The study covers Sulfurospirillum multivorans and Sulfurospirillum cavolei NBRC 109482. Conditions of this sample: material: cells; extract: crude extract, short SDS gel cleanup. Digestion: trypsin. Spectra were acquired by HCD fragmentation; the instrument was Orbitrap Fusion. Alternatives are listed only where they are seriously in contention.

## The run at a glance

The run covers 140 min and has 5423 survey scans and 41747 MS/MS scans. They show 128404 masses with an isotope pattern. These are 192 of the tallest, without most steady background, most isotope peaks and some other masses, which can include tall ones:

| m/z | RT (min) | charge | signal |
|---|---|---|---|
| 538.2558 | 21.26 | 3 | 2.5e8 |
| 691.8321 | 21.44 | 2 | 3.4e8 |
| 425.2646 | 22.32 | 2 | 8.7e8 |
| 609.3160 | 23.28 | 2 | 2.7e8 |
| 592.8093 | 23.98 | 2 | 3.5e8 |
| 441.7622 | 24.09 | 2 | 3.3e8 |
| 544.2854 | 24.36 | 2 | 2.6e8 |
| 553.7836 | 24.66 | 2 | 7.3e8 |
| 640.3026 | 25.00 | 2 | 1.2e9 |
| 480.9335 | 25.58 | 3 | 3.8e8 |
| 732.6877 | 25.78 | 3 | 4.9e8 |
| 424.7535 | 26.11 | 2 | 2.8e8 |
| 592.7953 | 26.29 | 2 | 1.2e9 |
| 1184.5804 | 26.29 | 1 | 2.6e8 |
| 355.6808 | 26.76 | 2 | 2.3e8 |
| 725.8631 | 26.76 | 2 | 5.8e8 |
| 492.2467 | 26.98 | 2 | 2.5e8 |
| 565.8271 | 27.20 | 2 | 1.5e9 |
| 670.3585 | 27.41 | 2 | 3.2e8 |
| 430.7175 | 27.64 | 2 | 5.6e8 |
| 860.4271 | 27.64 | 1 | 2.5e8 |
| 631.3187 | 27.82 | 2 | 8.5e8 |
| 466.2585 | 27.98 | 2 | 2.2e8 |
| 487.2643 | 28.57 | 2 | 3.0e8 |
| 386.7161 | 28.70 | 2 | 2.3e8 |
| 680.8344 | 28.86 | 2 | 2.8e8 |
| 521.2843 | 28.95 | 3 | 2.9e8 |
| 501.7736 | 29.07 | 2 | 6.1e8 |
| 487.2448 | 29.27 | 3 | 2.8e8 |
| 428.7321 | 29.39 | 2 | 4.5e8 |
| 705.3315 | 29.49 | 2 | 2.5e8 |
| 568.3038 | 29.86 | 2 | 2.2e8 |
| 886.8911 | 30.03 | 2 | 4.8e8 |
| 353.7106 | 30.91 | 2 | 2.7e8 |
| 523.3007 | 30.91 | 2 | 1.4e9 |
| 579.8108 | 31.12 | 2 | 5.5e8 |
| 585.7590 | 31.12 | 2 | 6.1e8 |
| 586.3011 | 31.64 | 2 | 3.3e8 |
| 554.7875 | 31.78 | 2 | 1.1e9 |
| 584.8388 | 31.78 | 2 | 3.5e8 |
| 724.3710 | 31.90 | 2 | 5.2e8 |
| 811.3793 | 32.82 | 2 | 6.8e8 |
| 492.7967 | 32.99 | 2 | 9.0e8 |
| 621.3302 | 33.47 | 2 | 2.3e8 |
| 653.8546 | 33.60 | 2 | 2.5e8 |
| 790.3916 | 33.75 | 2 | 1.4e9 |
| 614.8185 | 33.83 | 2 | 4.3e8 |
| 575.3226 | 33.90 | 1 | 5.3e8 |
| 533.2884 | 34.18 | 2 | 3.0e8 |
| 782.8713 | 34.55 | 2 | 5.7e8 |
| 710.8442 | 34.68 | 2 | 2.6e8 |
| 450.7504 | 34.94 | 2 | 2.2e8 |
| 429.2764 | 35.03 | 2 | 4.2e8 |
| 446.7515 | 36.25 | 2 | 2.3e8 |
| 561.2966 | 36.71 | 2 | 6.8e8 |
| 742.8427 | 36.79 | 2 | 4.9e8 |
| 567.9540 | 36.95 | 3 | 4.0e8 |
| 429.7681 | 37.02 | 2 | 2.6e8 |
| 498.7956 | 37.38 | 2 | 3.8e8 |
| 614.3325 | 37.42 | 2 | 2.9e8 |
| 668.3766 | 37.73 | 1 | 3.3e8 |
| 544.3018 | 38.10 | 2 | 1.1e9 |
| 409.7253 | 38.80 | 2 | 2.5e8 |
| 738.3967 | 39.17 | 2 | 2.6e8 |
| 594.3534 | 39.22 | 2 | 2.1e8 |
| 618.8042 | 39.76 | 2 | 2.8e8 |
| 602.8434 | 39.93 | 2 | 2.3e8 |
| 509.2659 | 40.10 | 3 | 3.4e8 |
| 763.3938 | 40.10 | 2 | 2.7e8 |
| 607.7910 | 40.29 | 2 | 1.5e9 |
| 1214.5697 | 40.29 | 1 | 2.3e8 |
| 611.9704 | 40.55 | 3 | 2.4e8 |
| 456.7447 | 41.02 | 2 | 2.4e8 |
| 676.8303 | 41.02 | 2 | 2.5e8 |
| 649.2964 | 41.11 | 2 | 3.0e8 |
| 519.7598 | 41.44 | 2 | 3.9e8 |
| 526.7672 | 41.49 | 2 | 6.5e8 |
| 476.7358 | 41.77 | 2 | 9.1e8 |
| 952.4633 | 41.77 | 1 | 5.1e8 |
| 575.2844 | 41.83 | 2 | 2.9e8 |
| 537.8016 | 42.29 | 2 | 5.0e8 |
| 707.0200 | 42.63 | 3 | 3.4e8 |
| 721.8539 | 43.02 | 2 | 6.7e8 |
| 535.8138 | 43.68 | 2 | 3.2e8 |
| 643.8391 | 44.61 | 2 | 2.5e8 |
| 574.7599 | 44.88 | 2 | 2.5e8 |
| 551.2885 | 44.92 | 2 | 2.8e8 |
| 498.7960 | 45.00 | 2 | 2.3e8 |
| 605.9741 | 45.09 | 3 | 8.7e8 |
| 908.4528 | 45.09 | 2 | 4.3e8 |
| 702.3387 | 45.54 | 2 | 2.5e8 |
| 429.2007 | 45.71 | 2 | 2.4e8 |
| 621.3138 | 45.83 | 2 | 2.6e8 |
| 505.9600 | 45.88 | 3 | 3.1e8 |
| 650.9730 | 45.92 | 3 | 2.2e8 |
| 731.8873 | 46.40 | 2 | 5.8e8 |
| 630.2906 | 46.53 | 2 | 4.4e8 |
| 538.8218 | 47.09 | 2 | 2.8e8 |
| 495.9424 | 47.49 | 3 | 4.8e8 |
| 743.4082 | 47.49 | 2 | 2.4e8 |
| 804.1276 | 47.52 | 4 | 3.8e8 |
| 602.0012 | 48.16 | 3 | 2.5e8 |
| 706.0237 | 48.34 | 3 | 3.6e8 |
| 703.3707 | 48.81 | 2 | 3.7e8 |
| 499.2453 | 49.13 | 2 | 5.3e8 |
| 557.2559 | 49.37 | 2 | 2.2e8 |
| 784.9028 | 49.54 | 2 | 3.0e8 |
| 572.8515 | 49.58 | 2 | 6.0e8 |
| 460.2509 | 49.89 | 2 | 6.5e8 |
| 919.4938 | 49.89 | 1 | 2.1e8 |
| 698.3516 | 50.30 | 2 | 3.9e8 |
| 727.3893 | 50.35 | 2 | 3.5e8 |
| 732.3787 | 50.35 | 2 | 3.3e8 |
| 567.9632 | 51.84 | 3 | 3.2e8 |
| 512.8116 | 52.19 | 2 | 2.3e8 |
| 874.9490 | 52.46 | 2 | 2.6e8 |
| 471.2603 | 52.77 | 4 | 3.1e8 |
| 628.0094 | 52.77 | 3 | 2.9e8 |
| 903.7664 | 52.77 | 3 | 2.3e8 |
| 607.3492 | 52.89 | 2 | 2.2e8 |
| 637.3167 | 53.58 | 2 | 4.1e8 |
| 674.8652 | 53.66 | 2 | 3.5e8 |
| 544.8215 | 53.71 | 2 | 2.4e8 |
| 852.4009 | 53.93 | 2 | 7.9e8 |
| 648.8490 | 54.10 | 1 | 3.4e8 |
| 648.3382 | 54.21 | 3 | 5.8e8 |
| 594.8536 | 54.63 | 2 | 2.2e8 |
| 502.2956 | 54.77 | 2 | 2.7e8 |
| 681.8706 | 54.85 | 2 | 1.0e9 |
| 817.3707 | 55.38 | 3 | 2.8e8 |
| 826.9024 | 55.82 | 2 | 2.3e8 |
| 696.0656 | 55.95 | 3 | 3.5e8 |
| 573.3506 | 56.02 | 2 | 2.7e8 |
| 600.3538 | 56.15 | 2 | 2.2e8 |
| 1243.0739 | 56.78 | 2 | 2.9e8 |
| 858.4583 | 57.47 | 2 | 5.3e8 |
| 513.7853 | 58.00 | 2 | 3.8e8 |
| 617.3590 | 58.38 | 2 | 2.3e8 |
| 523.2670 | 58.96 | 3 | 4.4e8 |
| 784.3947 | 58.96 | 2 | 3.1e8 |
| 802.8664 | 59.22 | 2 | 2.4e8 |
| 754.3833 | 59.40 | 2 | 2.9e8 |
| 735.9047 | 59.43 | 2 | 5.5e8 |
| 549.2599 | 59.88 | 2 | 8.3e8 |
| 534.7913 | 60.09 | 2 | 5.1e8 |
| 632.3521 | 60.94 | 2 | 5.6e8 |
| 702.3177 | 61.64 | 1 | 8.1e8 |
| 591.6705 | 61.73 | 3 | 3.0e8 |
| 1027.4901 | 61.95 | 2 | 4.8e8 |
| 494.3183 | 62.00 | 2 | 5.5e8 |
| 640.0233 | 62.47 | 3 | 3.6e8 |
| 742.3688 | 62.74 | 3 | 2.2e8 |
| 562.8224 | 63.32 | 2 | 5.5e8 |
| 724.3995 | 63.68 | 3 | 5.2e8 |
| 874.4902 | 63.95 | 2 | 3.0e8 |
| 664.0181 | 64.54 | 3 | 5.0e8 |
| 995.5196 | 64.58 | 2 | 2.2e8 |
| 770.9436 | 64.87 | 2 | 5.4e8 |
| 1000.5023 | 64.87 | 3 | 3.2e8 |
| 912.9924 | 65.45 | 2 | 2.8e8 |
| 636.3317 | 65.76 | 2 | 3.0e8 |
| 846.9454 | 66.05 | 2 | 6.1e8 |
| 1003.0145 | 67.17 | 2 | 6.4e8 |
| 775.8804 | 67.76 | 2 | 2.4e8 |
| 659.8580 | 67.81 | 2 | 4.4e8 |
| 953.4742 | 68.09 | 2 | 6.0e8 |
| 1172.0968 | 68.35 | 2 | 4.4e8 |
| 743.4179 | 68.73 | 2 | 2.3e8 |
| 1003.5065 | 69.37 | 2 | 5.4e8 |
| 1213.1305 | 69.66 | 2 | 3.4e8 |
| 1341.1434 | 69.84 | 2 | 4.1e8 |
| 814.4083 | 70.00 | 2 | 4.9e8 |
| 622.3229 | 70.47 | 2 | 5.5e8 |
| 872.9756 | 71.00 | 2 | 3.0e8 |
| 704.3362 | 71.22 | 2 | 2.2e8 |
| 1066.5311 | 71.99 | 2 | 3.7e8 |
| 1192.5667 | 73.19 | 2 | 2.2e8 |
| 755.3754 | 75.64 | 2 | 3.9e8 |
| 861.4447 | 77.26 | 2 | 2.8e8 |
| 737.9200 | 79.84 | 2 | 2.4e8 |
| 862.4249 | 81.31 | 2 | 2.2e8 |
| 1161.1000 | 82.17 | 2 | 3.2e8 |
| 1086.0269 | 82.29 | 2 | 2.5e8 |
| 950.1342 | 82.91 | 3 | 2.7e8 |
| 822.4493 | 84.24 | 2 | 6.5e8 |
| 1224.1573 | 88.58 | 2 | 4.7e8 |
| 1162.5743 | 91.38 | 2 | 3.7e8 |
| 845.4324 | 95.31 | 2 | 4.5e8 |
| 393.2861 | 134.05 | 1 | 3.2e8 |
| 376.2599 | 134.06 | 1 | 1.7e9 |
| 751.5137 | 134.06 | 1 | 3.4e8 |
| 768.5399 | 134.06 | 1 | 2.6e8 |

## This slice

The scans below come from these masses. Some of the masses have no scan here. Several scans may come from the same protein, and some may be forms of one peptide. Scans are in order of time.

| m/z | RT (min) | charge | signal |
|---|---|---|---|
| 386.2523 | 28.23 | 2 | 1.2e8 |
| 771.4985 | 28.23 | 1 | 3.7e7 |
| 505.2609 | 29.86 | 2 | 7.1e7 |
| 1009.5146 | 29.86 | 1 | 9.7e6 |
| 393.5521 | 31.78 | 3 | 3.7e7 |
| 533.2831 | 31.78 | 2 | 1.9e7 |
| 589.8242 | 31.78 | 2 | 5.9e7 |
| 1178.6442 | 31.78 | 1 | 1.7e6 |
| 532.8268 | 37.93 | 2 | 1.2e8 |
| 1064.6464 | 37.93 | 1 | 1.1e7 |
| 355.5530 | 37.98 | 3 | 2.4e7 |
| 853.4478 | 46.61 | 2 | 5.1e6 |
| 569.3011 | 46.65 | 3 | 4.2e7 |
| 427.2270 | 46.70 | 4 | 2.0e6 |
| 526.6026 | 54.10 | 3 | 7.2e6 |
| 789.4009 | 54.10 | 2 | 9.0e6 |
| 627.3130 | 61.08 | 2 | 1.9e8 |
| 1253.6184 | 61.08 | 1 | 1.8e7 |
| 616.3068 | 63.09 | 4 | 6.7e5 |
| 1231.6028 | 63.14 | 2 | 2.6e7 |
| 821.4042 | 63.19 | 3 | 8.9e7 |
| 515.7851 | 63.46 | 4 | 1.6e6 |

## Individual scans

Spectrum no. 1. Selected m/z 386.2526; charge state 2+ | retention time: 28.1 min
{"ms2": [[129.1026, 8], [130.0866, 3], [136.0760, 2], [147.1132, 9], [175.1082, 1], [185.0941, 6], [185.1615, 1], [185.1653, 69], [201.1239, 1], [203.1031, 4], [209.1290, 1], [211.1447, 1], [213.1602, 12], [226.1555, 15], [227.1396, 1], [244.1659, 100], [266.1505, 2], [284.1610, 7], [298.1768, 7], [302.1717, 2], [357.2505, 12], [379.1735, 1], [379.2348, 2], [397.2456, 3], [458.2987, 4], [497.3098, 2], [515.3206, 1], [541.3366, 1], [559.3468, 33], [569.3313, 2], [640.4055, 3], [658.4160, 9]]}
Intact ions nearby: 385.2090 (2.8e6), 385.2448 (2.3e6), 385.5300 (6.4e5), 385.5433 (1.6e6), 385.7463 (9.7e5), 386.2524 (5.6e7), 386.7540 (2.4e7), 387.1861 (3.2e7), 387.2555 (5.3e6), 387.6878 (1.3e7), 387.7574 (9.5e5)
Peak annotations: y2+ at 244.1659; a2+ at 185.1653; y5+ at 559.3468; y2-H2O+ at 226.1555; b2+ at 213.1602; y3+ at 357.2505; y6+ at 658.4160; y1+ at 147.1132; y1-H2O+ at 129.1026; internal-VTT-H2O at 284.1610; internal-TT-H2O at 185.0941; internal-TT at 203.1031; y4+ at 458.2987; y6-H2O+ at 640.4055; b4-H2O+ at 397.2456; y1-NH3+ at 130.0866; internal-VTT at 302.1717; y2-NH3+ at 227.1396; internal-TT-CO at 175.1082; internal-LP at 211.1447; internal-VT at 201.1239; y5-H2O+ at 541.3366
Candidate: LVTTLPK
Confidence: 0.99
Source protein: Oxidoreductase, YkgE/YkgF-like (SMUL_1318, A0AA86ALB8)

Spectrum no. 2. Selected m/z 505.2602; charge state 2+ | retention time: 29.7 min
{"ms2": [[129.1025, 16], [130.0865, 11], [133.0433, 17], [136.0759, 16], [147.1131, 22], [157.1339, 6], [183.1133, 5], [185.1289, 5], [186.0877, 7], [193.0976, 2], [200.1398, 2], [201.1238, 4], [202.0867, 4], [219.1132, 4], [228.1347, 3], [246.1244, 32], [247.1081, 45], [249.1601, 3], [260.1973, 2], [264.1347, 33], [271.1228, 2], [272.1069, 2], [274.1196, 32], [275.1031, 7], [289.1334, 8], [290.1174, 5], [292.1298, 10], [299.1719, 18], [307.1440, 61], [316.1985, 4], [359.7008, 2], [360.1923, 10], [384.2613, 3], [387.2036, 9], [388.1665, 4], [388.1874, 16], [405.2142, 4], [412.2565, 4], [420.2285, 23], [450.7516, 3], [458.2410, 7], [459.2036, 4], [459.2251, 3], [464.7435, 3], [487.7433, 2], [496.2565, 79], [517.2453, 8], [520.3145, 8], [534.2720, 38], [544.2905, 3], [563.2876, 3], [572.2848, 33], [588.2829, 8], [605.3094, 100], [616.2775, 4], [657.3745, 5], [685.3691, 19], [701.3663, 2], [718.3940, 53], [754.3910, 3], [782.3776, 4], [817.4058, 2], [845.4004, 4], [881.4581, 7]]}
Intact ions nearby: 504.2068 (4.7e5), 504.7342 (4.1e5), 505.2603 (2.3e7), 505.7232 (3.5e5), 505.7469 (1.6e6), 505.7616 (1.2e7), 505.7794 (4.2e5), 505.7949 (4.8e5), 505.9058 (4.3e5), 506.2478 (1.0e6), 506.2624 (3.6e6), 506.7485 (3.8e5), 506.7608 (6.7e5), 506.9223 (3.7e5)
Peak annotations: y5+ at 605.3094; prec-H2O++ at 496.2565; y2+ at 307.1440; y6+ at 718.3940; y4+ at 534.2720; b5-H2O+ at 572.2848; a2+ at 264.1347; b2-H2O+ at 274.1196; y3+ at 420.2285; y1+ at 147.1131; b6-H2O+ at 685.3691; internal-IAN at 299.1719; imm C(cam) at 133.0433; imm Y at 136.0759; y1-H2O+ at 129.1025; b3-NH3+ at 388.1874; y1-NH3+ at 130.0865; b2+ at 292.1298; b3-H2O+ at 387.2036; y2-H2O+ at 289.1334; y4-NH3+ at 517.2453; y5-NH3+ at 588.2829; b4-H2O+ at 458.2410; b2-NH3+ at 275.1031; y7+ at 881.4581; internal-AN at 186.0877; internal-IA-CO at 157.1339; internal-IA at 185.1289; y2-NH3+ at 290.1174; b7-H2O+ at 845.4004; b3+ at 405.2142; internal-ANLC[Carbamidomethyl] at 459.2036; internal-IANL at 412.2565; internal-NLC[Carbamidomethyl] at 388.1665; b4-NH3+ at 459.2251; internal-NL at 228.1347; y6++ at 359.7008; y6-NH3+ at 701.3663; internal-NL-CO at 200.1398
Candidate: QYIANLC[Carbamidomethyl]K
Confidence: 0.99
Source protein: Oxidoreductase, YkgE/YkgF-like (SMUL_1318, A0AA86ALB8)

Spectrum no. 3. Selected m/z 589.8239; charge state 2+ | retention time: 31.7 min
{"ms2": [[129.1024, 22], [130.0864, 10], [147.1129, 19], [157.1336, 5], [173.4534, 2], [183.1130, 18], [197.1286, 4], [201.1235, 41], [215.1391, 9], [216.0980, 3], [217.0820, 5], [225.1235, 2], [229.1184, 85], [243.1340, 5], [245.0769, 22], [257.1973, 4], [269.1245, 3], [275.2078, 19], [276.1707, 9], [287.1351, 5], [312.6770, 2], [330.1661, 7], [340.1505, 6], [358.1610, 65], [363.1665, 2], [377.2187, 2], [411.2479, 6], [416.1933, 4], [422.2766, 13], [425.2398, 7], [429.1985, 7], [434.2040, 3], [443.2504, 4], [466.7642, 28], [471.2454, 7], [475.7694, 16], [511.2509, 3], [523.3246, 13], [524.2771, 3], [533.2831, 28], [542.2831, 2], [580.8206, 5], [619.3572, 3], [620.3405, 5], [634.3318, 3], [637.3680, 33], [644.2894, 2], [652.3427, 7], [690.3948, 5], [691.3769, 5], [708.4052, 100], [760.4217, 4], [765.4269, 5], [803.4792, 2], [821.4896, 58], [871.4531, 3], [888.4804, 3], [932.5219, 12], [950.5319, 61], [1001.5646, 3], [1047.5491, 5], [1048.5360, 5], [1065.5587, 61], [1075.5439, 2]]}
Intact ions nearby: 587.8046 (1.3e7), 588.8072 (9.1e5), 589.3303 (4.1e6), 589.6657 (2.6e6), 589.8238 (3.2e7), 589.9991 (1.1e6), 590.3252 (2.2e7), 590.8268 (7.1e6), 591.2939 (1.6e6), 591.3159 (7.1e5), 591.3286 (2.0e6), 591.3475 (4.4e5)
Peak annotations: y6+ at 708.4052; b2+ at 229.1184; b3+ at 358.1610; y9+ at 1065.5587; y8+ at 950.5319; y7+ at 821.4896; a2+ at 201.1235; y5+ at 637.3680; y8-H2O++ at 466.7642; y9++ at 533.2831; internal-DE at 245.0769; y1-H2O+ at 129.1024; y1+ at 147.1129; y2+ at 275.2078; y8++ at 475.7694; y3+ at 422.2766; y4+ at 523.3246; y8-H2O+ at 932.5219; y1-NH3+ at 130.0864; internal-FK at 276.1707; internal-DELA at 429.1985; a3+ at 330.1661; b4+ at 471.2454; y7++ at 411.2479; b3-H2O+ at 340.1505; internal-EL at 243.1340; internal-ANT at 287.1351; internal-DE-CO at 217.0820; y9-H2O+ at 1047.5491; y6-NH3+ at 691.3769; y6-H2O+ at 690.3948; prec-H2O++ at 580.8206; y5-NH3+ at 620.3405; y9-NH3+ at 1048.5360; a4+ at 443.2504; y2-H2O+ at 257.1973; internal-ANTF at 434.2040; internal-NT at 216.0980; internal-ANT-H2O at 269.1245; b5-H2O+ at 524.2771; y5-H2O+ at 619.3572; y7-H2O+ at 803.4792; internal-NTF at 363.1665; b5+ at 542.2831; internal-TFK at 377.2187; internal-EL-H2O at 225.1235
Candidate: LDELANTFKK
Confidence: 0.99
Source protein: Oxidoreductase, YkgE/YkgF-like (SMUL_1318, A0AA86ALB8)
Likely interfering peptide: ITHNSVILQNEIEKK [z=3] - b2+ at 215.1391; b6+ at 652.3427; y6+ at 760.4217; b7+ at 765.4269; y7+ at 888.4804; y8+ at 1001.5646

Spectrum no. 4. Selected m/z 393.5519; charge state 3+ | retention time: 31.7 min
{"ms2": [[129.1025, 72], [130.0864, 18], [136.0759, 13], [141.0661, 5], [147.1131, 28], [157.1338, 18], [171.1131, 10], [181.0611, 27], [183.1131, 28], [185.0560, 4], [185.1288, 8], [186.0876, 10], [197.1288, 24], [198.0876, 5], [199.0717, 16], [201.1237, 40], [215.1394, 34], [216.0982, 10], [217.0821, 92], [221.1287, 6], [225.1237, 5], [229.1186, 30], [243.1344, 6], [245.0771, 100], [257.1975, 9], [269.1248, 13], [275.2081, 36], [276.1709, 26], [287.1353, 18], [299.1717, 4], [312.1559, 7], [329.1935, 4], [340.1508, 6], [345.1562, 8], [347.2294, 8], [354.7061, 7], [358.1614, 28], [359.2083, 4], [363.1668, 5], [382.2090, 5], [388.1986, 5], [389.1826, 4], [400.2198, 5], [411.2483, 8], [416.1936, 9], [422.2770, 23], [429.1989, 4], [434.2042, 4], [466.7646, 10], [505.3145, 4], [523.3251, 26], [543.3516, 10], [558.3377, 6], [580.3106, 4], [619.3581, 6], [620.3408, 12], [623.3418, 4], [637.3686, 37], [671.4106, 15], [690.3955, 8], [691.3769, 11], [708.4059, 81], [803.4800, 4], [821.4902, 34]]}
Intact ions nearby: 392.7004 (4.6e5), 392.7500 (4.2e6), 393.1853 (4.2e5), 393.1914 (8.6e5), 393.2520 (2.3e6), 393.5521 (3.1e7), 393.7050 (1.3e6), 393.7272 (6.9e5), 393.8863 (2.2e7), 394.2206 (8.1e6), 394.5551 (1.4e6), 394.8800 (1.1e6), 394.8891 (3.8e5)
The same neutral mass as scan 3, in a different charge state and at about the same time. Shared peaks include scan 3's y1+, y2+, y3+, y4+, y5+, y6+, y7+ and y7++.
Peak annotations: internal-DE at 245.0771; internal-DE-CO at 217.0821; y6+ at 708.4059; y1-H2O+ at 129.1025; a2+ at 201.1237; y5+ at 637.3686; y2+ at 275.2081; internal-EL-CO at 215.1394; y7+ at 821.4902; b2+ at 229.1186; y1+ at 147.1131; b3+ at 358.1614; y4+ at 523.3251; internal-FK at 276.1709; y3+ at 422.2770; y1-NH3+ at 130.0864; internal-ANT at 287.1353; internal-LA-CO at 157.1338; internal-ANT-H2O at 269.1248; y5-NH3+ at 620.3408; y6-NH3+ at 691.3769; y8-H2O++ at 466.7646; internal-NT at 216.0982; internal-AN at 186.0876; y2-H2O+ at 257.1975; y6-H2O+ at 690.3955; internal-LA at 185.1288; y7++ at 411.2483; internal-NTF-H2O at 345.1562; y6++ at 354.7061; y5-H2O+ at 619.3581; internal-EL at 243.1344; b3-H2O+ at 340.1508; internal-EL-H2O at 225.1237; internal-NTF at 363.1668; internal-NT-H2O at 198.0876; internal-LANT at 400.2198; internal-ANTF at 434.2042; internal-DELA at 429.1989; y4-H2O+ at 505.3145; y7-H2O+ at 803.4800; internal-LAN at 299.1717
Candidate: LDELANTFKK
Confidence: 0.99
Source protein: Oxidoreductase, YkgE/YkgF-like (SMUL_1318, A0AA86ALB8)

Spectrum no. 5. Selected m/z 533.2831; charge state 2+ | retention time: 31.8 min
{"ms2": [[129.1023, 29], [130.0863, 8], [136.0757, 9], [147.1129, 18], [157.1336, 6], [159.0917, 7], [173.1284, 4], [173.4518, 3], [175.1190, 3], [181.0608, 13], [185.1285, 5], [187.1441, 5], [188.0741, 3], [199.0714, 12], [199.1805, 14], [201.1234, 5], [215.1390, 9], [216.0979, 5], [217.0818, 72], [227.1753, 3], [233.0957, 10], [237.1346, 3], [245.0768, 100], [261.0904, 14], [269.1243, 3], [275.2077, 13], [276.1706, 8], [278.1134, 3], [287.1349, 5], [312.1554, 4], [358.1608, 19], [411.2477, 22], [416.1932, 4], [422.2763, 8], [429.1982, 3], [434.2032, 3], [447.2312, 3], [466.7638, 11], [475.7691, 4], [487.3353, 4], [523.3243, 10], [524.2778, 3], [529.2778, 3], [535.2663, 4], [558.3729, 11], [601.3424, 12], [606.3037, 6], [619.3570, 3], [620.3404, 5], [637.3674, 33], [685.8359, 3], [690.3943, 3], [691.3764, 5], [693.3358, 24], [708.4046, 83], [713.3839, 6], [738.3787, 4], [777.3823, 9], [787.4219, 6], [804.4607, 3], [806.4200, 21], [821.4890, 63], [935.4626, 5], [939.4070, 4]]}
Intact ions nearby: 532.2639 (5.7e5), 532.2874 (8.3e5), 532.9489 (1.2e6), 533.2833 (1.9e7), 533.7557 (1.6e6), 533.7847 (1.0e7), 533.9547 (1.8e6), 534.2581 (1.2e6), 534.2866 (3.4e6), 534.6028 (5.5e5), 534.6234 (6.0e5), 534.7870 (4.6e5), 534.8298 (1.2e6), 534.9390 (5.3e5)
Relative to scan 3, this peptide measures about 113.08 Da lighter. The two peak together, so the shorter may have broken off the longer in the ion source. The peaks in common include scan 3's y2+, y3+, y4+, y5+, y6+, y7+, y7++ and y8++. Moved by the same mass: scan 3's b3+ to 245.0768 (b2+ here), b4+ to 358.1608 (b3+ here), b5+ to 429.1982 (b4+ here).
Peak annotations: b2+ at 245.0768; y6+ at 708.4046; a2+ at 217.0818; y7+ at 821.4890; y5+ at 637.3674; y1-H2O+ at 129.1023; y7++ at 411.2477; b3+ at 358.1608; y1+ at 147.1129; y2+ at 275.2077; y8-H2O++ at 466.7638; y4+ at 523.3243; y1-NH3+ at 130.0863; y3+ at 422.2763; internal-FK at 276.1706; internal-LA-CO at 157.1336; y6-NH3+ at 691.3764; internal-NT at 216.0979; y5-NH3+ at 620.3404; internal-ANT at 287.1349; internal-LA at 185.1285; y8++ at 475.7691; internal-ANT-H2O at 269.1243; y7-NH3+ at 804.4607; y6-H2O+ at 690.3943; prec-H2O++ at 524.2778; b4+ at 429.1982; y5-H2O+ at 619.3570; internal-ANTF at 434.2032
Candidate: DELANTFKK
Confidence: 0.99
Source protein: Oxidoreductase, YkgE/YkgF-like (SMUL_1318, A0AA86ALB8)

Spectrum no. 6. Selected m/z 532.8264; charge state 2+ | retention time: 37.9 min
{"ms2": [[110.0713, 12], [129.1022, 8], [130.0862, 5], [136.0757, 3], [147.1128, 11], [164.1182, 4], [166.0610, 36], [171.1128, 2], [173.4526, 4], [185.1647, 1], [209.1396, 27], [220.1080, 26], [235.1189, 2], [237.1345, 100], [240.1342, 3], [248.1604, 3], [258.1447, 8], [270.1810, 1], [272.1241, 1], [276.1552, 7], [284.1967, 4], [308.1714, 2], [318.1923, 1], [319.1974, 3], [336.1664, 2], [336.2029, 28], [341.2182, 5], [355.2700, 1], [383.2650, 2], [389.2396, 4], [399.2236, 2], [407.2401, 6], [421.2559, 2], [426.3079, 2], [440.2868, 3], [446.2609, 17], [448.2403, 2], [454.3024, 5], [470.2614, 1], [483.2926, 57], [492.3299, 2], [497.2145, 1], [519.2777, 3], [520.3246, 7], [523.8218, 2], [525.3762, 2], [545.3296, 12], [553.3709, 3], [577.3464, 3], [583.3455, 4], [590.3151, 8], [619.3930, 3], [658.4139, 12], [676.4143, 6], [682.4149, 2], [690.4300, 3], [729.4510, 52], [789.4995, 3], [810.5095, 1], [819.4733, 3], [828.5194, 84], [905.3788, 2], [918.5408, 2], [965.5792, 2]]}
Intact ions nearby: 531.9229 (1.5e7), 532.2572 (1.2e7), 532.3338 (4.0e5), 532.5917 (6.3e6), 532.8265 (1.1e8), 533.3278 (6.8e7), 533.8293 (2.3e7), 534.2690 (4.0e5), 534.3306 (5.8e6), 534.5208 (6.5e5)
Peak annotations: b2+ at 237.1345; y8+ at 828.5194; y9++ at 483.2926; y7+ at 729.4510; b3+ at 336.2029; a2+ at 209.1396; y4+ at 446.2609; y5+ at 545.3296; imm H at 110.0713; y6+ at 658.4139; y1+ at 147.1128; y1-H2O+ at 129.1022; y2-H2O+ at 258.1447; y2+ at 276.1552; b5+ at 520.3246; b4+ at 407.2401; b7+ at 676.4143; internal-ALVG at 341.2182; y1-NH3+ at 130.0862; internal-VAL at 284.1967; y3+ at 389.2396; b8+ at 789.4995; b6+ at 619.3930; internal-HVAL at 421.2559; internal-VA at 171.1128; y9+ at 965.5792; a5+ at 492.3299; internal-VGLE at 399.2236; internal-VALV at 383.2650; b9+ at 918.5408; internal-HVA at 308.1714; prec-H2O++ at 523.8218; internal-LVG at 270.1810; b3-H2O+ at 318.1923; y8-H2O+ at 810.5095
Candidate: VHVALVGLEK
Confidence: 0.99
Source protein: Oxidoreductase, YkgE/YkgF-like (SMUL_1318, A0AA86ALB8)
Likely interfering peptide: GSTPHFDYVAAEATK [z=3] - y2+ at 248.1604; y3+ at 319.1974; y4+ at 448.2403; y5+ at 519.2777; y6+ at 590.3151; b8+ at 905.3788

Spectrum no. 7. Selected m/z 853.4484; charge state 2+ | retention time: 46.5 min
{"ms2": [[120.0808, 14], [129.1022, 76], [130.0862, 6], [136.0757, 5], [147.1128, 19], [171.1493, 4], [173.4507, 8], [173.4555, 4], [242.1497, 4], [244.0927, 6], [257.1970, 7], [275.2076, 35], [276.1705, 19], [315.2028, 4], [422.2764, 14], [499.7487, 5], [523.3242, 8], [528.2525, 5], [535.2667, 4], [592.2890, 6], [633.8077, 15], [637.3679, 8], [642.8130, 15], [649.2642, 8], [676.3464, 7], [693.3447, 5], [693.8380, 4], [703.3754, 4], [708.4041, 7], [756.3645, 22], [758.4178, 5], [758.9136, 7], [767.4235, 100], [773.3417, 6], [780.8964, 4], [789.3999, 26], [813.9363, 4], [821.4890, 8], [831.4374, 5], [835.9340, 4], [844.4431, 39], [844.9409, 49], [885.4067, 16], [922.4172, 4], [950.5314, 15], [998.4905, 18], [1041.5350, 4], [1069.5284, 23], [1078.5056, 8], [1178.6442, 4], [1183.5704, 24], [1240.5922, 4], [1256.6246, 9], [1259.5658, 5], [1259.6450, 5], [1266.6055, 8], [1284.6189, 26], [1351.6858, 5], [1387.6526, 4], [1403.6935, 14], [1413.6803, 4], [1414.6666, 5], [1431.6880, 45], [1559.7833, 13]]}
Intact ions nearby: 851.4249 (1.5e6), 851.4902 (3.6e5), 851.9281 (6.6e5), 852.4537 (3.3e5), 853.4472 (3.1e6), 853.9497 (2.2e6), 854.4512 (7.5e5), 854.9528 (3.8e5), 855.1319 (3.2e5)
Against scan 4, the neutral mass is about 527.25 Da heavier. The peaks in common include scan 4's y1+, y2+, y3+, y4+, y5+, y6+ and y7+. Shifted by that mass: that scan's b2+ to 756.3645 (b8+ here), b3+ to 885.4067 (b9+ here).
Peak annotations: y14++ at 767.4235; y1-H2O+ at 129.1022; prec-NH3++ at 844.9409; b14+ at 1431.6880; prec-H2O++ at 844.4431; y2+ at 275.2076; b13+ at 1284.6189; b12+ at 1183.5704; b11+ at 1069.5284; b8+ at 756.3645; internal-FK at 276.1705; y1+ at 147.1128; b10+ at 998.4905; b9+ at 885.4067; b13-H2O++ at 633.8077; b13++ at 642.8130; y8+ at 950.5314; a14+ at 1403.6935; imm F at 120.0808; y3+ at 422.2764; b15+ at 1559.7833; a13+ at 1256.6246; b13-H2O+ at 1266.6055; y7+ at 821.4890; y4+ at 523.3242; y5+ at 637.3679; y2-H2O+ at 257.1970; y6+ at 708.4041; y14-NH3++ at 758.9136; y1-NH3+ at 130.0862; b3+ at 244.0927; b12++ at 592.2890; y14-H2O++ at 758.4178; b14-NH3+ at 1414.6666; b6+ at 528.2525; b10++ at 499.7487; b11++ at 535.2667; b14-H2O+ at 1413.6803; a11+ at 1041.5350; y10+ at 1178.6442
Candidate: GDAAGRLDELANTFKK
Confidence: 0.99
Source protein: Oxidoreductase, YkgE/YkgF-like (SMUL_1318, A0AA86ALB8)

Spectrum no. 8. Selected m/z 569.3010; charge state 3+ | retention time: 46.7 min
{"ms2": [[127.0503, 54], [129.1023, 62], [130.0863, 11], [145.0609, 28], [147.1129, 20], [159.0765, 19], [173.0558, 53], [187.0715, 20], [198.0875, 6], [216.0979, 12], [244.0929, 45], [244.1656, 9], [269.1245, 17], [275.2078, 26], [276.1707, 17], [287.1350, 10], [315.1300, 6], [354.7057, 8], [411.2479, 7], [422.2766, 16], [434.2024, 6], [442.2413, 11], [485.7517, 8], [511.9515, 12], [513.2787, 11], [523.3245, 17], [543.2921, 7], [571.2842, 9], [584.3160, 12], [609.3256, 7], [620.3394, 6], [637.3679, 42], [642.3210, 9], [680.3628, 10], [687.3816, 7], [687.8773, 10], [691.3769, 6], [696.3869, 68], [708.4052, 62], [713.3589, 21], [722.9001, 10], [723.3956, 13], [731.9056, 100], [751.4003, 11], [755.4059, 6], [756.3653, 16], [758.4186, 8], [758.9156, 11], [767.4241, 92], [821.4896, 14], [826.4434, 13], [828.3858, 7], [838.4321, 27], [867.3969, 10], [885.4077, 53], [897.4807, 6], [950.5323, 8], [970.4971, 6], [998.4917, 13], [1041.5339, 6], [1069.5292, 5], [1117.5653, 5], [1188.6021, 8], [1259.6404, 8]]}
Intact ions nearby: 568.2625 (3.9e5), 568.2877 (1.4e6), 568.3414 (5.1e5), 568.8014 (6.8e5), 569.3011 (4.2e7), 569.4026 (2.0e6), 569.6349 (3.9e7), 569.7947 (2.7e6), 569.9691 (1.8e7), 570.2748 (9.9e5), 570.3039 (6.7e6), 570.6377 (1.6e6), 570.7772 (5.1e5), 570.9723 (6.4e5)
Same neutral mass as scan 7, in a different charge state and at about the same time. The peaks in common include that scan's y2+, y3+, y4+, y5+, y6+, y7+, y8+ and y14++.
Peak annotations: y13++ at 731.9056; y14++ at 767.4241; y12++ at 696.3869; y6+ at 708.4052; y1-H2O+ at 129.1023; b2+ at 173.0558; b9+ at 885.4077; b3+ at 244.0929; y5+ at 637.3679; a2+ at 145.0609; y2+ at 275.2078; y1+ at 147.1129; y4+ at 523.3245; internal-FK at 276.1707; y3+ at 422.2766; b8+ at 756.3653; y7+ at 821.4896; y13-NH3++ at 723.3956; b10+ at 998.4917; a3+ at 216.0979; y14+++ at 511.9515; y14-NH3++ at 758.9156; internal-GRLD at 442.2413; y1-NH3+ at 130.0863; a4+ at 287.1350; y12-NH3++ at 687.8773; y13-H2O++ at 722.9001; b9-H2O+ at 867.3969; y6++ at 354.7057; y14-H2O++ at 758.4186; y8+ at 950.5323; y7++ at 411.2479; y12-H2O++ at 687.3816; y5-NH3+ at 620.3394; b4+ at 315.1300; a11+ at 1041.5339; a10+ at 970.4971; y6-NH3+ at 691.3769; b9-H2O++ at 434.2024; b11+ at 1069.5292
Candidate: GDAAGRLDELANTFKK
Confidence: 0.99
Source protein: Oxidoreductase, YkgE/YkgF-like (SMUL_1318, A0AA86ALB8)
Likely interfering peptide: DALSAAGYEIK [z=2] - b2+ at 187.0715; y5+ at 609.3256; y6+ at 680.3628; y7+ at 751.4003; y8+ at 838.4321

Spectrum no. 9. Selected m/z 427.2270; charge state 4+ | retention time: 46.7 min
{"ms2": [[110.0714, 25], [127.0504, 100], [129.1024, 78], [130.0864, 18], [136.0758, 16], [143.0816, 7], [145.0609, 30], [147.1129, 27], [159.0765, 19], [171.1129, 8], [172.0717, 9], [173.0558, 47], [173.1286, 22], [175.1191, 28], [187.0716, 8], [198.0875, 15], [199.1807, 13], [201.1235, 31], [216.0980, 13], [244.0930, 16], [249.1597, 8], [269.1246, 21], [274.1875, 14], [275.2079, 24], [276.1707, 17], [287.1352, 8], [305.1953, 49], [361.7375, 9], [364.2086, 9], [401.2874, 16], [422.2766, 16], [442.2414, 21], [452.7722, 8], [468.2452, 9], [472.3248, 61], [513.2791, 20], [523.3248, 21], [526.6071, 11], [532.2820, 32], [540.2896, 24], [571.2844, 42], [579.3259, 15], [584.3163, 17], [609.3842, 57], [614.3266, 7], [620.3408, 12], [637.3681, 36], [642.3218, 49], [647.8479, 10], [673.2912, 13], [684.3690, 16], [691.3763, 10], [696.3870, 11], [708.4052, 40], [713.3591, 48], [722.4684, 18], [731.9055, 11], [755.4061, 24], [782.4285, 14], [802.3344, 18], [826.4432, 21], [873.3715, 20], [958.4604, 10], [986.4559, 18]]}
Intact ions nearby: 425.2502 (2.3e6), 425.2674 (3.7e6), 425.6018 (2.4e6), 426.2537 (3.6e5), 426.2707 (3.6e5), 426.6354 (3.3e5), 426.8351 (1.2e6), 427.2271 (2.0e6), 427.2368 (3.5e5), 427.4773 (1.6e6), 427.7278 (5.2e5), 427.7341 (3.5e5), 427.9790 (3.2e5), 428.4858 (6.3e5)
The same neutral mass as scan 8, at another charge and at about the same time. Shared peaks include scan 8's y1+, y2+, y3+, y4+, y5+, y6+, y12++ and y13++.
Peak annotations: y1-H2O+ at 129.1024; b2+ at 173.0558; y6+ at 708.4052; y5+ at 637.3681; a2+ at 145.0609; y1+ at 147.1129; y2+ at 275.2079; internal-ANT-H2O at 269.1246; y4+ at 523.3248; internal-GRLD at 442.2414; y1-NH3+ at 130.0864; y3+ at 422.2766; b3+ at 244.0930; a3+ at 216.0980; y5-NH3+ at 620.3408; y12++ at 696.3870; y13++ at 731.9055; y6-NH3+ at 691.3763; internal-ANT at 287.1352
Candidate: GDAAGRLDELANTFKK
Confidence: 0.99
Source protein: Oxidoreductase, YkgE/YkgF-like (SMUL_1318, A0AA86ALB8)
Likely interfering peptide: LSREEGNEALHALLR [z=4] - y1+ at 175.1191; b2+ at 201.1235; y3+ at 401.2874; y4+ at 472.3248; y5+ at 609.3842; y6+ at 722.4684; b9+ at 986.4559

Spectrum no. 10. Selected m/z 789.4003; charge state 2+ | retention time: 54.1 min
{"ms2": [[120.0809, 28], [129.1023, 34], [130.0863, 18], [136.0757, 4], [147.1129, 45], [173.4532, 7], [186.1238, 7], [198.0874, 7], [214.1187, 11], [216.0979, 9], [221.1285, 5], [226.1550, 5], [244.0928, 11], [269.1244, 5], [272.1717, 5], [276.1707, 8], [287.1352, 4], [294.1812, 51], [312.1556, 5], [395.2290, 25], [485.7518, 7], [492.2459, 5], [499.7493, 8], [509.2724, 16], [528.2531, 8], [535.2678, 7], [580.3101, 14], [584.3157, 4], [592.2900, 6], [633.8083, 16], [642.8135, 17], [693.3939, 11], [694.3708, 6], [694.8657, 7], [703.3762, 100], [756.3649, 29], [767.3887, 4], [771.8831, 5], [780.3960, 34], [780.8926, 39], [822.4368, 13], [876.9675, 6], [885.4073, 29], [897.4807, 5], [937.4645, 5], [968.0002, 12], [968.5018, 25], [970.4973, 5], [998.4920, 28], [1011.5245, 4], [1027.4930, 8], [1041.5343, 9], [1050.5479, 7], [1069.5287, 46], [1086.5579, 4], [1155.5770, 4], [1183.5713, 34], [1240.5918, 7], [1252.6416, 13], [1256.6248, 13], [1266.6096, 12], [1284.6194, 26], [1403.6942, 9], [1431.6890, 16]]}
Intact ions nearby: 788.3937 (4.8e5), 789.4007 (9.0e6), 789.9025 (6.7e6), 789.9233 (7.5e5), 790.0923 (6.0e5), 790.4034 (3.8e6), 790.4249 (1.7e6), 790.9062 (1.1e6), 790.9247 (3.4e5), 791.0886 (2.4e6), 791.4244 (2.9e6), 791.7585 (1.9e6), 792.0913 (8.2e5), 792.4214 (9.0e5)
Relative to scan 9, this peptide measures about 128.09 Da lighter. Recurring here: scan 9's b3+ and y1+. Moved by the same mass: scan 9's y3+ to 294.1812 (y2+ here), y4+ to 395.2290 (y3+ here), y5+ to 509.2724 (y4+ here), y6+ to 580.3101 (y5+ here).
Peak annotations: y13++ at 703.3762; y2+ at 294.1812; b11+ at 1069.5287; y1+ at 147.1129; prec-NH3++ at 780.8926; y1-H2O+ at 129.1023; prec-H2O++ at 780.3960; b12+ at 1183.5713; b8+ at 756.3649; b9+ at 885.4073; b10+ at 998.4920; imm F at 120.0809; b13+ at 1284.6194; y3+ at 395.2290; y1-NH3+ at 130.0863; b13++ at 642.8135; y4+ at 509.2724; b14+ at 1431.6890; b13-H2O++ at 633.8083; y5+ at 580.3101; y7+ at 822.4368; a13+ at 1256.6248; b13-H2O+ at 1266.6096; b3+ at 244.0928; y6+ at 693.3939; a14+ at 1403.6942; a3+ at 216.0979; a11+ at 1041.5343; b10++ at 499.7493; b6+ at 528.2531; y2-H2O+ at 276.1707; b11++ at 535.2678; y9+ at 1050.5479; y13-NH3++ at 694.8657; b12++ at 592.2900; y13-H2O++ at 694.3708; y4-NH3+ at 492.2459; y8+ at 937.4645; internal-ANT-H2O at 269.1244; a10+ at 970.4973; internal-ANT at 287.1352; a12+ at 1155.5770
Candidate: GDAAGRLDELANTFK
Confidence: 0.99
Source protein: Oxidoreductase, YkgE/YkgF-like (SMUL_1318, A0AA86ALB8)

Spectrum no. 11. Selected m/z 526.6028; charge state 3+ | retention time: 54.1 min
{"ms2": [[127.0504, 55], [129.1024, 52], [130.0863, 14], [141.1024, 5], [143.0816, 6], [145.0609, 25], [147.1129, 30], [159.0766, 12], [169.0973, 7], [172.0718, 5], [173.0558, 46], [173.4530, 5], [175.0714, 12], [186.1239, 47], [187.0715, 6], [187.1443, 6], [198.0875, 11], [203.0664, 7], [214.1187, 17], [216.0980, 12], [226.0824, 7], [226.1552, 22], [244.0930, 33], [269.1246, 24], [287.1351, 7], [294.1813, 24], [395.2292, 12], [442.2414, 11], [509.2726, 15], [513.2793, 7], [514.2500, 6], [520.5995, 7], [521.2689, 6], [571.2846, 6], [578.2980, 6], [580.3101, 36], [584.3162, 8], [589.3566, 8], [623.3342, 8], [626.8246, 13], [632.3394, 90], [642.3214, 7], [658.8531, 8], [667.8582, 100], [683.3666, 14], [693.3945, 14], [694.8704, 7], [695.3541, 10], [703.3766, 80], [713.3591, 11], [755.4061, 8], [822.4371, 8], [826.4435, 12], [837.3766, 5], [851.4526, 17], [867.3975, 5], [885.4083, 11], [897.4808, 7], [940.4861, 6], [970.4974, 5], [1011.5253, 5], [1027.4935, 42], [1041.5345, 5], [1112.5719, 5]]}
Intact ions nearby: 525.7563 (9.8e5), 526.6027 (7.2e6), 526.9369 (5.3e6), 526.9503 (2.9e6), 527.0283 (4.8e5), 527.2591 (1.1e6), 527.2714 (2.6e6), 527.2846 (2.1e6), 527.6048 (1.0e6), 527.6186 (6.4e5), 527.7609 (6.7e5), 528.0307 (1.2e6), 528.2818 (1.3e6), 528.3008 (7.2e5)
The same neutral mass as scan 10, in a different charge state and at about the same time. Shared peaks include scan 10's y1+, y2+, y3+, y4+, y5+, y6+, y7+ and y13++.
Peak annotations: y12++ at 667.8582; y11++ at 632.3394; y13++ at 703.3766; y1-H2O+ at 129.1024; b2+ at 173.0558; y5+ at 580.3101; b3+ at 244.0930; y1+ at 147.1129; a2+ at 145.0609; y2+ at 294.1813; internal-ANT-H2O at 269.1246; y4+ at 509.2726; y1-NH3+ at 130.0863; y6+ at 693.3945; y3+ at 395.2292; a3+ at 216.0980; internal-DA-CO at 159.0766; internal-GRLD at 442.2414; b9+ at 885.4083; y7+ at 822.4371; y12-H2O++ at 658.8531; b3-H2O+ at 226.0824; prec-H2O+++ at 520.5995; y13-NH3++ at 694.8704; internal-ANT at 287.1351; internal-DA at 187.0715; internal-AA at 143.0816; b9-H2O+ at 867.3975
Candidate: GDAAGRLDELANTFK
Confidence: 0.99
Source protein: Oxidoreductase, YkgE/YkgF-like (SMUL_1318, A0AA86ALB8)

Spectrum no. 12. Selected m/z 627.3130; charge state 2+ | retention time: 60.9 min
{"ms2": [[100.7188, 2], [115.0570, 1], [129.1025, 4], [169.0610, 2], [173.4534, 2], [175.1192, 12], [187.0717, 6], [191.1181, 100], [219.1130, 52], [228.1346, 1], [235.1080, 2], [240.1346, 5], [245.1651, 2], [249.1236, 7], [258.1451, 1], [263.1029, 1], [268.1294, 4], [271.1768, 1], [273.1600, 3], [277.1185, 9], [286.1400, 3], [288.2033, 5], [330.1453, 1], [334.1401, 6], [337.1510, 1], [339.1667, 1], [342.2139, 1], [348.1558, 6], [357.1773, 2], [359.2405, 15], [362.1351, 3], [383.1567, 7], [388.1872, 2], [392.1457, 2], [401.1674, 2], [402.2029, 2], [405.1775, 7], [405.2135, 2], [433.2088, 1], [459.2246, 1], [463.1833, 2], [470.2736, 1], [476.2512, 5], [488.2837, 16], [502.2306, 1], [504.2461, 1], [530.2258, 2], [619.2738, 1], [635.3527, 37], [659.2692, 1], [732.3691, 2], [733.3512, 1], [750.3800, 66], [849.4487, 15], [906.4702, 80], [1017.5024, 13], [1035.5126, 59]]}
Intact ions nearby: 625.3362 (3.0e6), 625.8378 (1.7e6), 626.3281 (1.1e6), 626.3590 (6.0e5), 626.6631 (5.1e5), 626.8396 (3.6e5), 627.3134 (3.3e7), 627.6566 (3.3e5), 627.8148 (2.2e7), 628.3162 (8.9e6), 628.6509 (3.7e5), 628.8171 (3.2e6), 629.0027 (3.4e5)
Peak annotations: a2+ at 191.1181; y8+ at 906.4702; y6+ at 750.3800; y9+ at 1035.5126; b2+ at 219.1130; y5+ at 635.3527; y4+ at 488.2837; y7+ at 849.4487; y3+ at 359.2405; y9-H2O+ at 1017.5024; y1+ at 175.1192; internal-FE at 277.1185; b4+ at 405.1775; internal-FE-CO at 249.1236; internal-EG at 187.0717; b3+ at 348.1558; internal-FEG at 334.1401; a5+ at 476.2512; y2+ at 288.2033; internal-EGV-H2O at 268.1294; internal-EGV at 286.1400; internal-DFEA at 463.1833; internal-EGVD at 401.1674; internal-EG-H2O at 169.0610; internal-DFE at 392.1457; y6-H2O+ at 732.3691; internal-DF-CO at 235.1080; y3-NH3+ at 342.2139; y2-NH3+ at 271.1768; y6-NH3+ at 733.3512; internal-DF at 263.1029; b6+ at 619.2738; b5+ at 504.2461; b3-H2O+ at 330.1453; y4-H2O+ at 470.2736; internal-FEGV at 433.2088
Candidate: AFEGVDFEALR
Confidence: 0.99
Source protein: Oxidoreductase, YkgE/YkgF-like (SMUL_1318, A0AA86ALB8)

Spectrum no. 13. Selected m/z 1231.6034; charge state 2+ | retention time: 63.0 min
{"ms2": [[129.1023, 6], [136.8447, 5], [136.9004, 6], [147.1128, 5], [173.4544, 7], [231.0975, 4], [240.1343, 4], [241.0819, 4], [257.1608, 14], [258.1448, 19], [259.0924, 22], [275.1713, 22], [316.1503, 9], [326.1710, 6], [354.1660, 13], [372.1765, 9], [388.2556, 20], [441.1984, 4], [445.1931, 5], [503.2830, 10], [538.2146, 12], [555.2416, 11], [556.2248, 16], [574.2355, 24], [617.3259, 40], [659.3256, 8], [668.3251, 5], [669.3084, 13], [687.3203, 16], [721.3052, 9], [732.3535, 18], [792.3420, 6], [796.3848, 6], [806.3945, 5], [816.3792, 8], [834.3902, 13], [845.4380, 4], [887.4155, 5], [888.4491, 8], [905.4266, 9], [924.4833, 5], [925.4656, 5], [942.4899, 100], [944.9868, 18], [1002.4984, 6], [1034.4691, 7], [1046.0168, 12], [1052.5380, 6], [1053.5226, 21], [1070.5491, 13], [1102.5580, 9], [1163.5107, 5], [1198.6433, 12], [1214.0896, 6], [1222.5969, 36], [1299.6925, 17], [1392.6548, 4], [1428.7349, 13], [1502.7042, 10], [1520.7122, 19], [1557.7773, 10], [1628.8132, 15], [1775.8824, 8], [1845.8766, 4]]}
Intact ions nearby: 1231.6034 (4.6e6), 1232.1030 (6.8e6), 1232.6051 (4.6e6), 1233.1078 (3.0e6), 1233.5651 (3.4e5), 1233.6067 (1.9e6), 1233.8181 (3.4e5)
Peak annotations: y8+ at 942.4899; y5+ at 617.3259; prec-H2O++ at 1222.5969; b5+ at 574.2355; b2+ at 259.0924; y2+ at 275.1713; y9-NH3+ at 1053.5226; y3+ at 388.2556; b13+ at 1520.7122; y2-NH3+ at 258.1448; y16++ at 944.9868; y6+ at 732.3535; y11+ at 1299.6925; b5-H2O+ at 556.2248; b6+ at 687.3203; y14+ at 1628.8132; y2-H2O+ at 257.1608; y9+ at 1070.5491; b7+ at 834.3902; b3-H2O+ at 354.1660; y12+ at 1428.7349; b6-H2O+ at 669.3084; y10+ at 1198.6433; y18++ at 1046.0168; internal-PLDND at 555.2416; b13-H2O+ at 1502.7042; y13+ at 1557.7773; y4+ at 503.2830; internal-ISD at 316.1503; b8+ at 905.4266; y19++ at 1102.5580; b3+ at 372.1765; a6+ at 659.3256; b7-H2O+ at 816.3792; y15++ at 888.4491; y15+ at 1775.8824; b9+ at 1034.4691; internal-PLD at 326.1710; y1-H2O+ at 129.1023; y17++ at 1002.4984; y9-H2O+ at 1052.5380; y8-NH3+ at 925.4656; y1+ at 147.1128; internal-EISD at 445.1931; b8-H2O+ at 887.4155; internal-PLDNDI at 668.3251; y8-H2O+ at 924.4833; y14-NH3++ at 806.3945; b10+ at 1163.5107; a2+ at 231.0975; b2-H2O+ at 241.0819; b16+ at 1845.8766; b12+ at 1392.6548; b4-H2O+ at 441.1984; y7+ at 845.4380
Candidate: EEISDLFAEETKQPLDNDIQK
Confidence: 0.99
Source protein: Oxidoreductase, YkgE/YkgF-like (SMUL_1318, A0AA86ALB8)

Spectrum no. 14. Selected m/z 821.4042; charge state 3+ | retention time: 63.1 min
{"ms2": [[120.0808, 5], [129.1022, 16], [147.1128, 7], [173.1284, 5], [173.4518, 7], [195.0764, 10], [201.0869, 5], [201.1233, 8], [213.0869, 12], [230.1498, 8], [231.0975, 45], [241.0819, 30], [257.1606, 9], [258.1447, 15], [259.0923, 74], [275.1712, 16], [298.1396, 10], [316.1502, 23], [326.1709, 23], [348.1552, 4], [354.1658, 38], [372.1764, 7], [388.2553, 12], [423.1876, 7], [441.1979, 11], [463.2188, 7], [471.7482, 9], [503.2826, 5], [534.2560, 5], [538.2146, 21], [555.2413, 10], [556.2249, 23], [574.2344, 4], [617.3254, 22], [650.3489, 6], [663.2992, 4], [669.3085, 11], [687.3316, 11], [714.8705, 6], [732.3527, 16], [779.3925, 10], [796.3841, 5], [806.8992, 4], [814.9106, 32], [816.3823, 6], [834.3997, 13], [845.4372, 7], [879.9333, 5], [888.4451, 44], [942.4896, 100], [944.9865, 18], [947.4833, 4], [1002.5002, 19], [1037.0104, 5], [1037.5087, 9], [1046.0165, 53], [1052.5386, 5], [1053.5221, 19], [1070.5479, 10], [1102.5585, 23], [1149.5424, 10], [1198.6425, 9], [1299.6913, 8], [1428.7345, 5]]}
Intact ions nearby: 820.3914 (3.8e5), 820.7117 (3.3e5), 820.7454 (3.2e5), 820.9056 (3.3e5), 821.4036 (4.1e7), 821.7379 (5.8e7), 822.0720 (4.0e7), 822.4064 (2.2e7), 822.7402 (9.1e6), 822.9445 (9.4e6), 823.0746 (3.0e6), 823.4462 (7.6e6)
The same neutral mass as scan 13, at another charge and at about the same time. Shared peaks include that scan's y10+, y11+, y12+, y15++, y16++, y17++, y18++ and y19++.
Peak annotations: y8+ at 942.4896; b2+ at 259.0923; y18++ at 1046.0165; a2+ at 231.0975; y15++ at 888.4451; b3-H2O+ at 354.1658; y14++ at 814.9106; b2-H2O+ at 241.0819; y19++ at 1102.5585; b5-H2O+ at 556.2249; internal-ISD at 316.1502; internal-PLD at 326.1709; y5+ at 617.3254; y9-NH3+ at 1053.5221; y17++ at 1002.5002; y16++ at 944.9865; y6+ at 732.3527; y1-H2O+ at 129.1022; y2+ at 275.1712; y2-NH3+ at 258.1447; y3+ at 388.2553; b4-H2O+ at 441.1979; b6-H2O+ at 669.3085; b20-H2O++ at 1149.5424; y13++ at 779.3925; y9+ at 1070.5479; internal-PLDND at 555.2413; internal-ISD-H2O at 298.1396; y18-NH3++ at 1037.5087; y8++ at 471.7482; y2-H2O+ at 257.1606; y10+ at 1198.6425; internal-IS at 201.1233; y11+ at 1299.6913; internal-TK at 230.1498; y7+ at 845.4372; y1+ at 147.1128; internal-SDLF at 463.2188; b3+ at 372.1764; b7-H2O+ at 816.3823; y12++ at 714.8705; y11++ at 650.3489; y15-NH3++ at 879.9333; y9-H2O+ at 1052.5386; y18-H2O++ at 1037.0104; internal-IS-CO at 173.1284; y12+ at 1428.7345; internal-AE at 201.0869; y4+ at 503.2826; imm F at 120.0808; b5+ at 574.2344; internal-FAE at 348.1552
Candidate: EEISDLFAEETKQPLDNDIQK
Confidence: 0.99
Source protein: Oxidoreductase, YkgE/YkgF-like (SMUL_1318, A0AA86ALB8)

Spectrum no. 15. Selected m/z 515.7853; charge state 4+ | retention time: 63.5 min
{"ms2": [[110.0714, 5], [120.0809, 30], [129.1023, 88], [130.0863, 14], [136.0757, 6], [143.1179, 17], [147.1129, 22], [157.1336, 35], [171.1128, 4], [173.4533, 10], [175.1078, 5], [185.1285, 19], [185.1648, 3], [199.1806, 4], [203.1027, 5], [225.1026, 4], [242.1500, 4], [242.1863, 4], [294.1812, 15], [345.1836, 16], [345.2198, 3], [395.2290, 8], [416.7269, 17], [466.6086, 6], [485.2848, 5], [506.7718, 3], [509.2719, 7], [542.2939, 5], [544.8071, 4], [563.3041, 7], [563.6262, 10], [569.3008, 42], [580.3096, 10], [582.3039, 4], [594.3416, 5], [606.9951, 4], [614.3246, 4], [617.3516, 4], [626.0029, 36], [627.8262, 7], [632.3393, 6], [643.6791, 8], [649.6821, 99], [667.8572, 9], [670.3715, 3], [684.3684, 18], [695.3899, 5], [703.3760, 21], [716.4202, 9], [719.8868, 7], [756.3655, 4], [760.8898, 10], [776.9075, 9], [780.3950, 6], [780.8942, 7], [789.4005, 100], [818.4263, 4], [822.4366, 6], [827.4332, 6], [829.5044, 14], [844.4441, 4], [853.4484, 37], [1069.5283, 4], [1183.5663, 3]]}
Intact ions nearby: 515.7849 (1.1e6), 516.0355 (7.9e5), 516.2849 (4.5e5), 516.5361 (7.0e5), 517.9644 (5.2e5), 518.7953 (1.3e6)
Compared with scan 11, the neutral mass is about 482.33 Da heavier. Recurring here: that scan's y2+, y3+, y4+, y5+, y7+, y11++, y12++ and y13++.
Peak annotations: y15++ at 789.4005; y19+++ at 649.6821; y1-H2O+ at 129.1023; y16+++ at 569.3008; y16++ at 853.4484; y18+++ at 626.0029; a2+ at 157.1336; imm F at 120.0809; y1+ at 147.1129; y13++ at 703.3760; b2+ at 185.1285; b14++ at 684.3684; internal-GI-CO at 143.1179; y2+ at 294.1812; y1-NH3+ at 130.0863; y5+ at 580.3096; y14++ at 760.8898; y12++ at 667.8572; y3+ at 395.2290; y15-NH3++ at 780.8942; y4+ at 509.2719; y11++ at 632.3393; y7+ at 822.4366; y15-H2O++ at 780.3950; internal-IK at 242.1863; b3+ at 242.1500; internal-GI at 171.1128; y16-H2O++ at 844.4441; y17+++ at 606.9951
Candidate: IAGIKGDAAGRLDELANTFK
Confidence: 0.99
Source protein: Oxidoreductase, YkgE/YkgF-like (SMUL_1318, A0AA86ALB8)

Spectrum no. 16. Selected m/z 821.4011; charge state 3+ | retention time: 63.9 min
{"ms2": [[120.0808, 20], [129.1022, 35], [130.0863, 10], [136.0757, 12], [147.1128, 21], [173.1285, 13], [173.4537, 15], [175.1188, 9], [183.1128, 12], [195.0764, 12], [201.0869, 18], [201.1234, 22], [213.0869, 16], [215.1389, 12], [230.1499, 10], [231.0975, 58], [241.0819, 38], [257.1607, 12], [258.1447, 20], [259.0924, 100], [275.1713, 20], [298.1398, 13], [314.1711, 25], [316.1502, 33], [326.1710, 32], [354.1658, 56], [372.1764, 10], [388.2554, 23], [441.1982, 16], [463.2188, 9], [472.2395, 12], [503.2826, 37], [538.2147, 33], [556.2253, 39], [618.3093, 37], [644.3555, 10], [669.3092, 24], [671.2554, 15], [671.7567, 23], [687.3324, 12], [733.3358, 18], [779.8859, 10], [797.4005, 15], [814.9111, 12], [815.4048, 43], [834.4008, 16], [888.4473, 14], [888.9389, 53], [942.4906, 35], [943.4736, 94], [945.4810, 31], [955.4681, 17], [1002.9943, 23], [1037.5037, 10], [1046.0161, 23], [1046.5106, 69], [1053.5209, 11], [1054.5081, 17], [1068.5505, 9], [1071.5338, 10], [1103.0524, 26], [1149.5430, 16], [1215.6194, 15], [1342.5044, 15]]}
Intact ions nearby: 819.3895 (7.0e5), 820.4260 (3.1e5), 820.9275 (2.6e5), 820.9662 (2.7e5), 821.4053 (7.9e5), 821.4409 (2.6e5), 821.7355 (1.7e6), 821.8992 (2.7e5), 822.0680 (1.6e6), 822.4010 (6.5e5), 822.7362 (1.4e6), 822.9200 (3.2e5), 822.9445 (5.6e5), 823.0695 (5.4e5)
The same precursor as scan 14. Shared peaks include scan 14's y1+, y2+, y3+, y4+, y8+, y14++, y15++ and y18++.
Peak annotations: b2+ at 259.0924; a2+ at 231.0975; b3-H2O+ at 354.1658; prec-H2O+++ at 815.4048; b5-H2O+ at 556.2253; b2-H2O+ at 241.0819; y4+ at 503.2826; y8+ at 942.4906; y1-H2O+ at 129.1022; internal-ISD at 316.1502; internal-PLD at 326.1710; b6-H2O+ at 669.3092; y3+ at 388.2554; y18++ at 1046.0161; internal-IS at 201.1234; y1+ at 147.1128; y2-NH3+ at 258.1447; y2+ at 275.1713; imm F at 120.0808; internal-AE at 201.0869; b4-H2O+ at 441.1982; b20-H2O++ at 1149.5430; y15++ at 888.4473; internal-ISD-H2O at 298.1398; internal-IS-CO at 173.1285; y14++ at 814.9111; y2-H2O+ at 257.1607; internal-IS-H2O at 183.1128; y9-NH3+ at 1053.5209; internal-TK at 230.1499; b3+ at 372.1764; y1-NH3+ at 130.0863; y18-NH3++ at 1037.5037; internal-SDLF at 463.2188
Candidate: EEISDLFAEETKQPLDNDIQK
Confidence: 0.90
Source protein: Oxidoreductase, YkgE/YkgF-like (SMUL_1318, A0AA86ALB8)

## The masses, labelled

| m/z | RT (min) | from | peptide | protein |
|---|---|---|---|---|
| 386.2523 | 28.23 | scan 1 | LVTTLPK | Oxidoreductase, YkgE/YkgF-like (A0AA86ALB8) |
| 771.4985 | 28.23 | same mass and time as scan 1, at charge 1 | LVTTLPK | Oxidoreductase, YkgE/YkgF-like (A0AA86ALB8) |
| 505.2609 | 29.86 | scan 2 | QYIANLC[Carbamidomethyl]K | Oxidoreductase, YkgE/YkgF-like (A0AA86ALB8) |
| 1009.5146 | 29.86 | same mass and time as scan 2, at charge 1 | QYIANLC[Carbamidomethyl]K | Oxidoreductase, YkgE/YkgF-like (A0AA86ALB8) |
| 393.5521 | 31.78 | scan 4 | LDELANTFKK | Oxidoreductase, YkgE/YkgF-like (A0AA86ALB8) |
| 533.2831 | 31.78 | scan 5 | DELANTFKK | Oxidoreductase, YkgE/YkgF-like (A0AA86ALB8) |
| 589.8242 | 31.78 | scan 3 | LDELANTFKK | Oxidoreductase, YkgE/YkgF-like (A0AA86ALB8) |
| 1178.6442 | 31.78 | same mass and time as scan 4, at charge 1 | LDELANTFKK | Oxidoreductase, YkgE/YkgF-like (A0AA86ALB8) |
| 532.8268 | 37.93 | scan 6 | VHVALVGLEK | Oxidoreductase, YkgE/YkgF-like (A0AA86ALB8) |
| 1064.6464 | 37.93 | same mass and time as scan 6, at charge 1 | VHVALVGLEK | Oxidoreductase, YkgE/YkgF-like (A0AA86ALB8) |
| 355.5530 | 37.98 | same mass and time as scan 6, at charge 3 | VHVALVGLEK | Oxidoreductase, YkgE/YkgF-like (A0AA86ALB8) |
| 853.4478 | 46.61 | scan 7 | GDAAGRLDELANTFKK | Oxidoreductase, YkgE/YkgF-like (A0AA86ALB8) |
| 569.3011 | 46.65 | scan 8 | GDAAGRLDELANTFKK | Oxidoreductase, YkgE/YkgF-like (A0AA86ALB8) |
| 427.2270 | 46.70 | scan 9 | GDAAGRLDELANTFKK | Oxidoreductase, YkgE/YkgF-like (A0AA86ALB8) |
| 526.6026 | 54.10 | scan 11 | GDAAGRLDELANTFK | Oxidoreductase, YkgE/YkgF-like (A0AA86ALB8) |
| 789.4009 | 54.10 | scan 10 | GDAAGRLDELANTFK | Oxidoreductase, YkgE/YkgF-like (A0AA86ALB8) |
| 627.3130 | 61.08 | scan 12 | AFEGVDFEALR | Oxidoreductase, YkgE/YkgF-like (A0AA86ALB8) |
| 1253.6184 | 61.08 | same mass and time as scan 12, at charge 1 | AFEGVDFEALR | Oxidoreductase, YkgE/YkgF-like (A0AA86ALB8) |
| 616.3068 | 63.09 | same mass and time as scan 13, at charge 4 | EEISDLFAEETKQPLDNDIQK | Oxidoreductase, YkgE/YkgF-like (A0AA86ALB8) |
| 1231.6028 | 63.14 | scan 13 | EEISDLFAEETKQPLDNDIQK | Oxidoreductase, YkgE/YkgF-like (A0AA86ALB8) |
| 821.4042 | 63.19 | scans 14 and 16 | EEISDLFAEETKQPLDNDIQK | Oxidoreductase, YkgE/YkgF-like (A0AA86ALB8) |
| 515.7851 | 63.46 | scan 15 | IAGIKGDAAGRLDELANTFK | Oxidoreductase, YkgE/YkgF-like (A0AA86ALB8) |

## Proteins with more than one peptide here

- Scans 1, 2, 3, 4, 5, 6, 7, 8, 9, 10, 11, 12, 13, 14, 15 and 16: 10 peptides of Oxidoreductase, YkgE/YkgF-like (SMUL_1318, A0AA86ALB8). These scans cover residues 34-44, 47-67, 87-94, 155-175 and 219-235 of its 708 residues.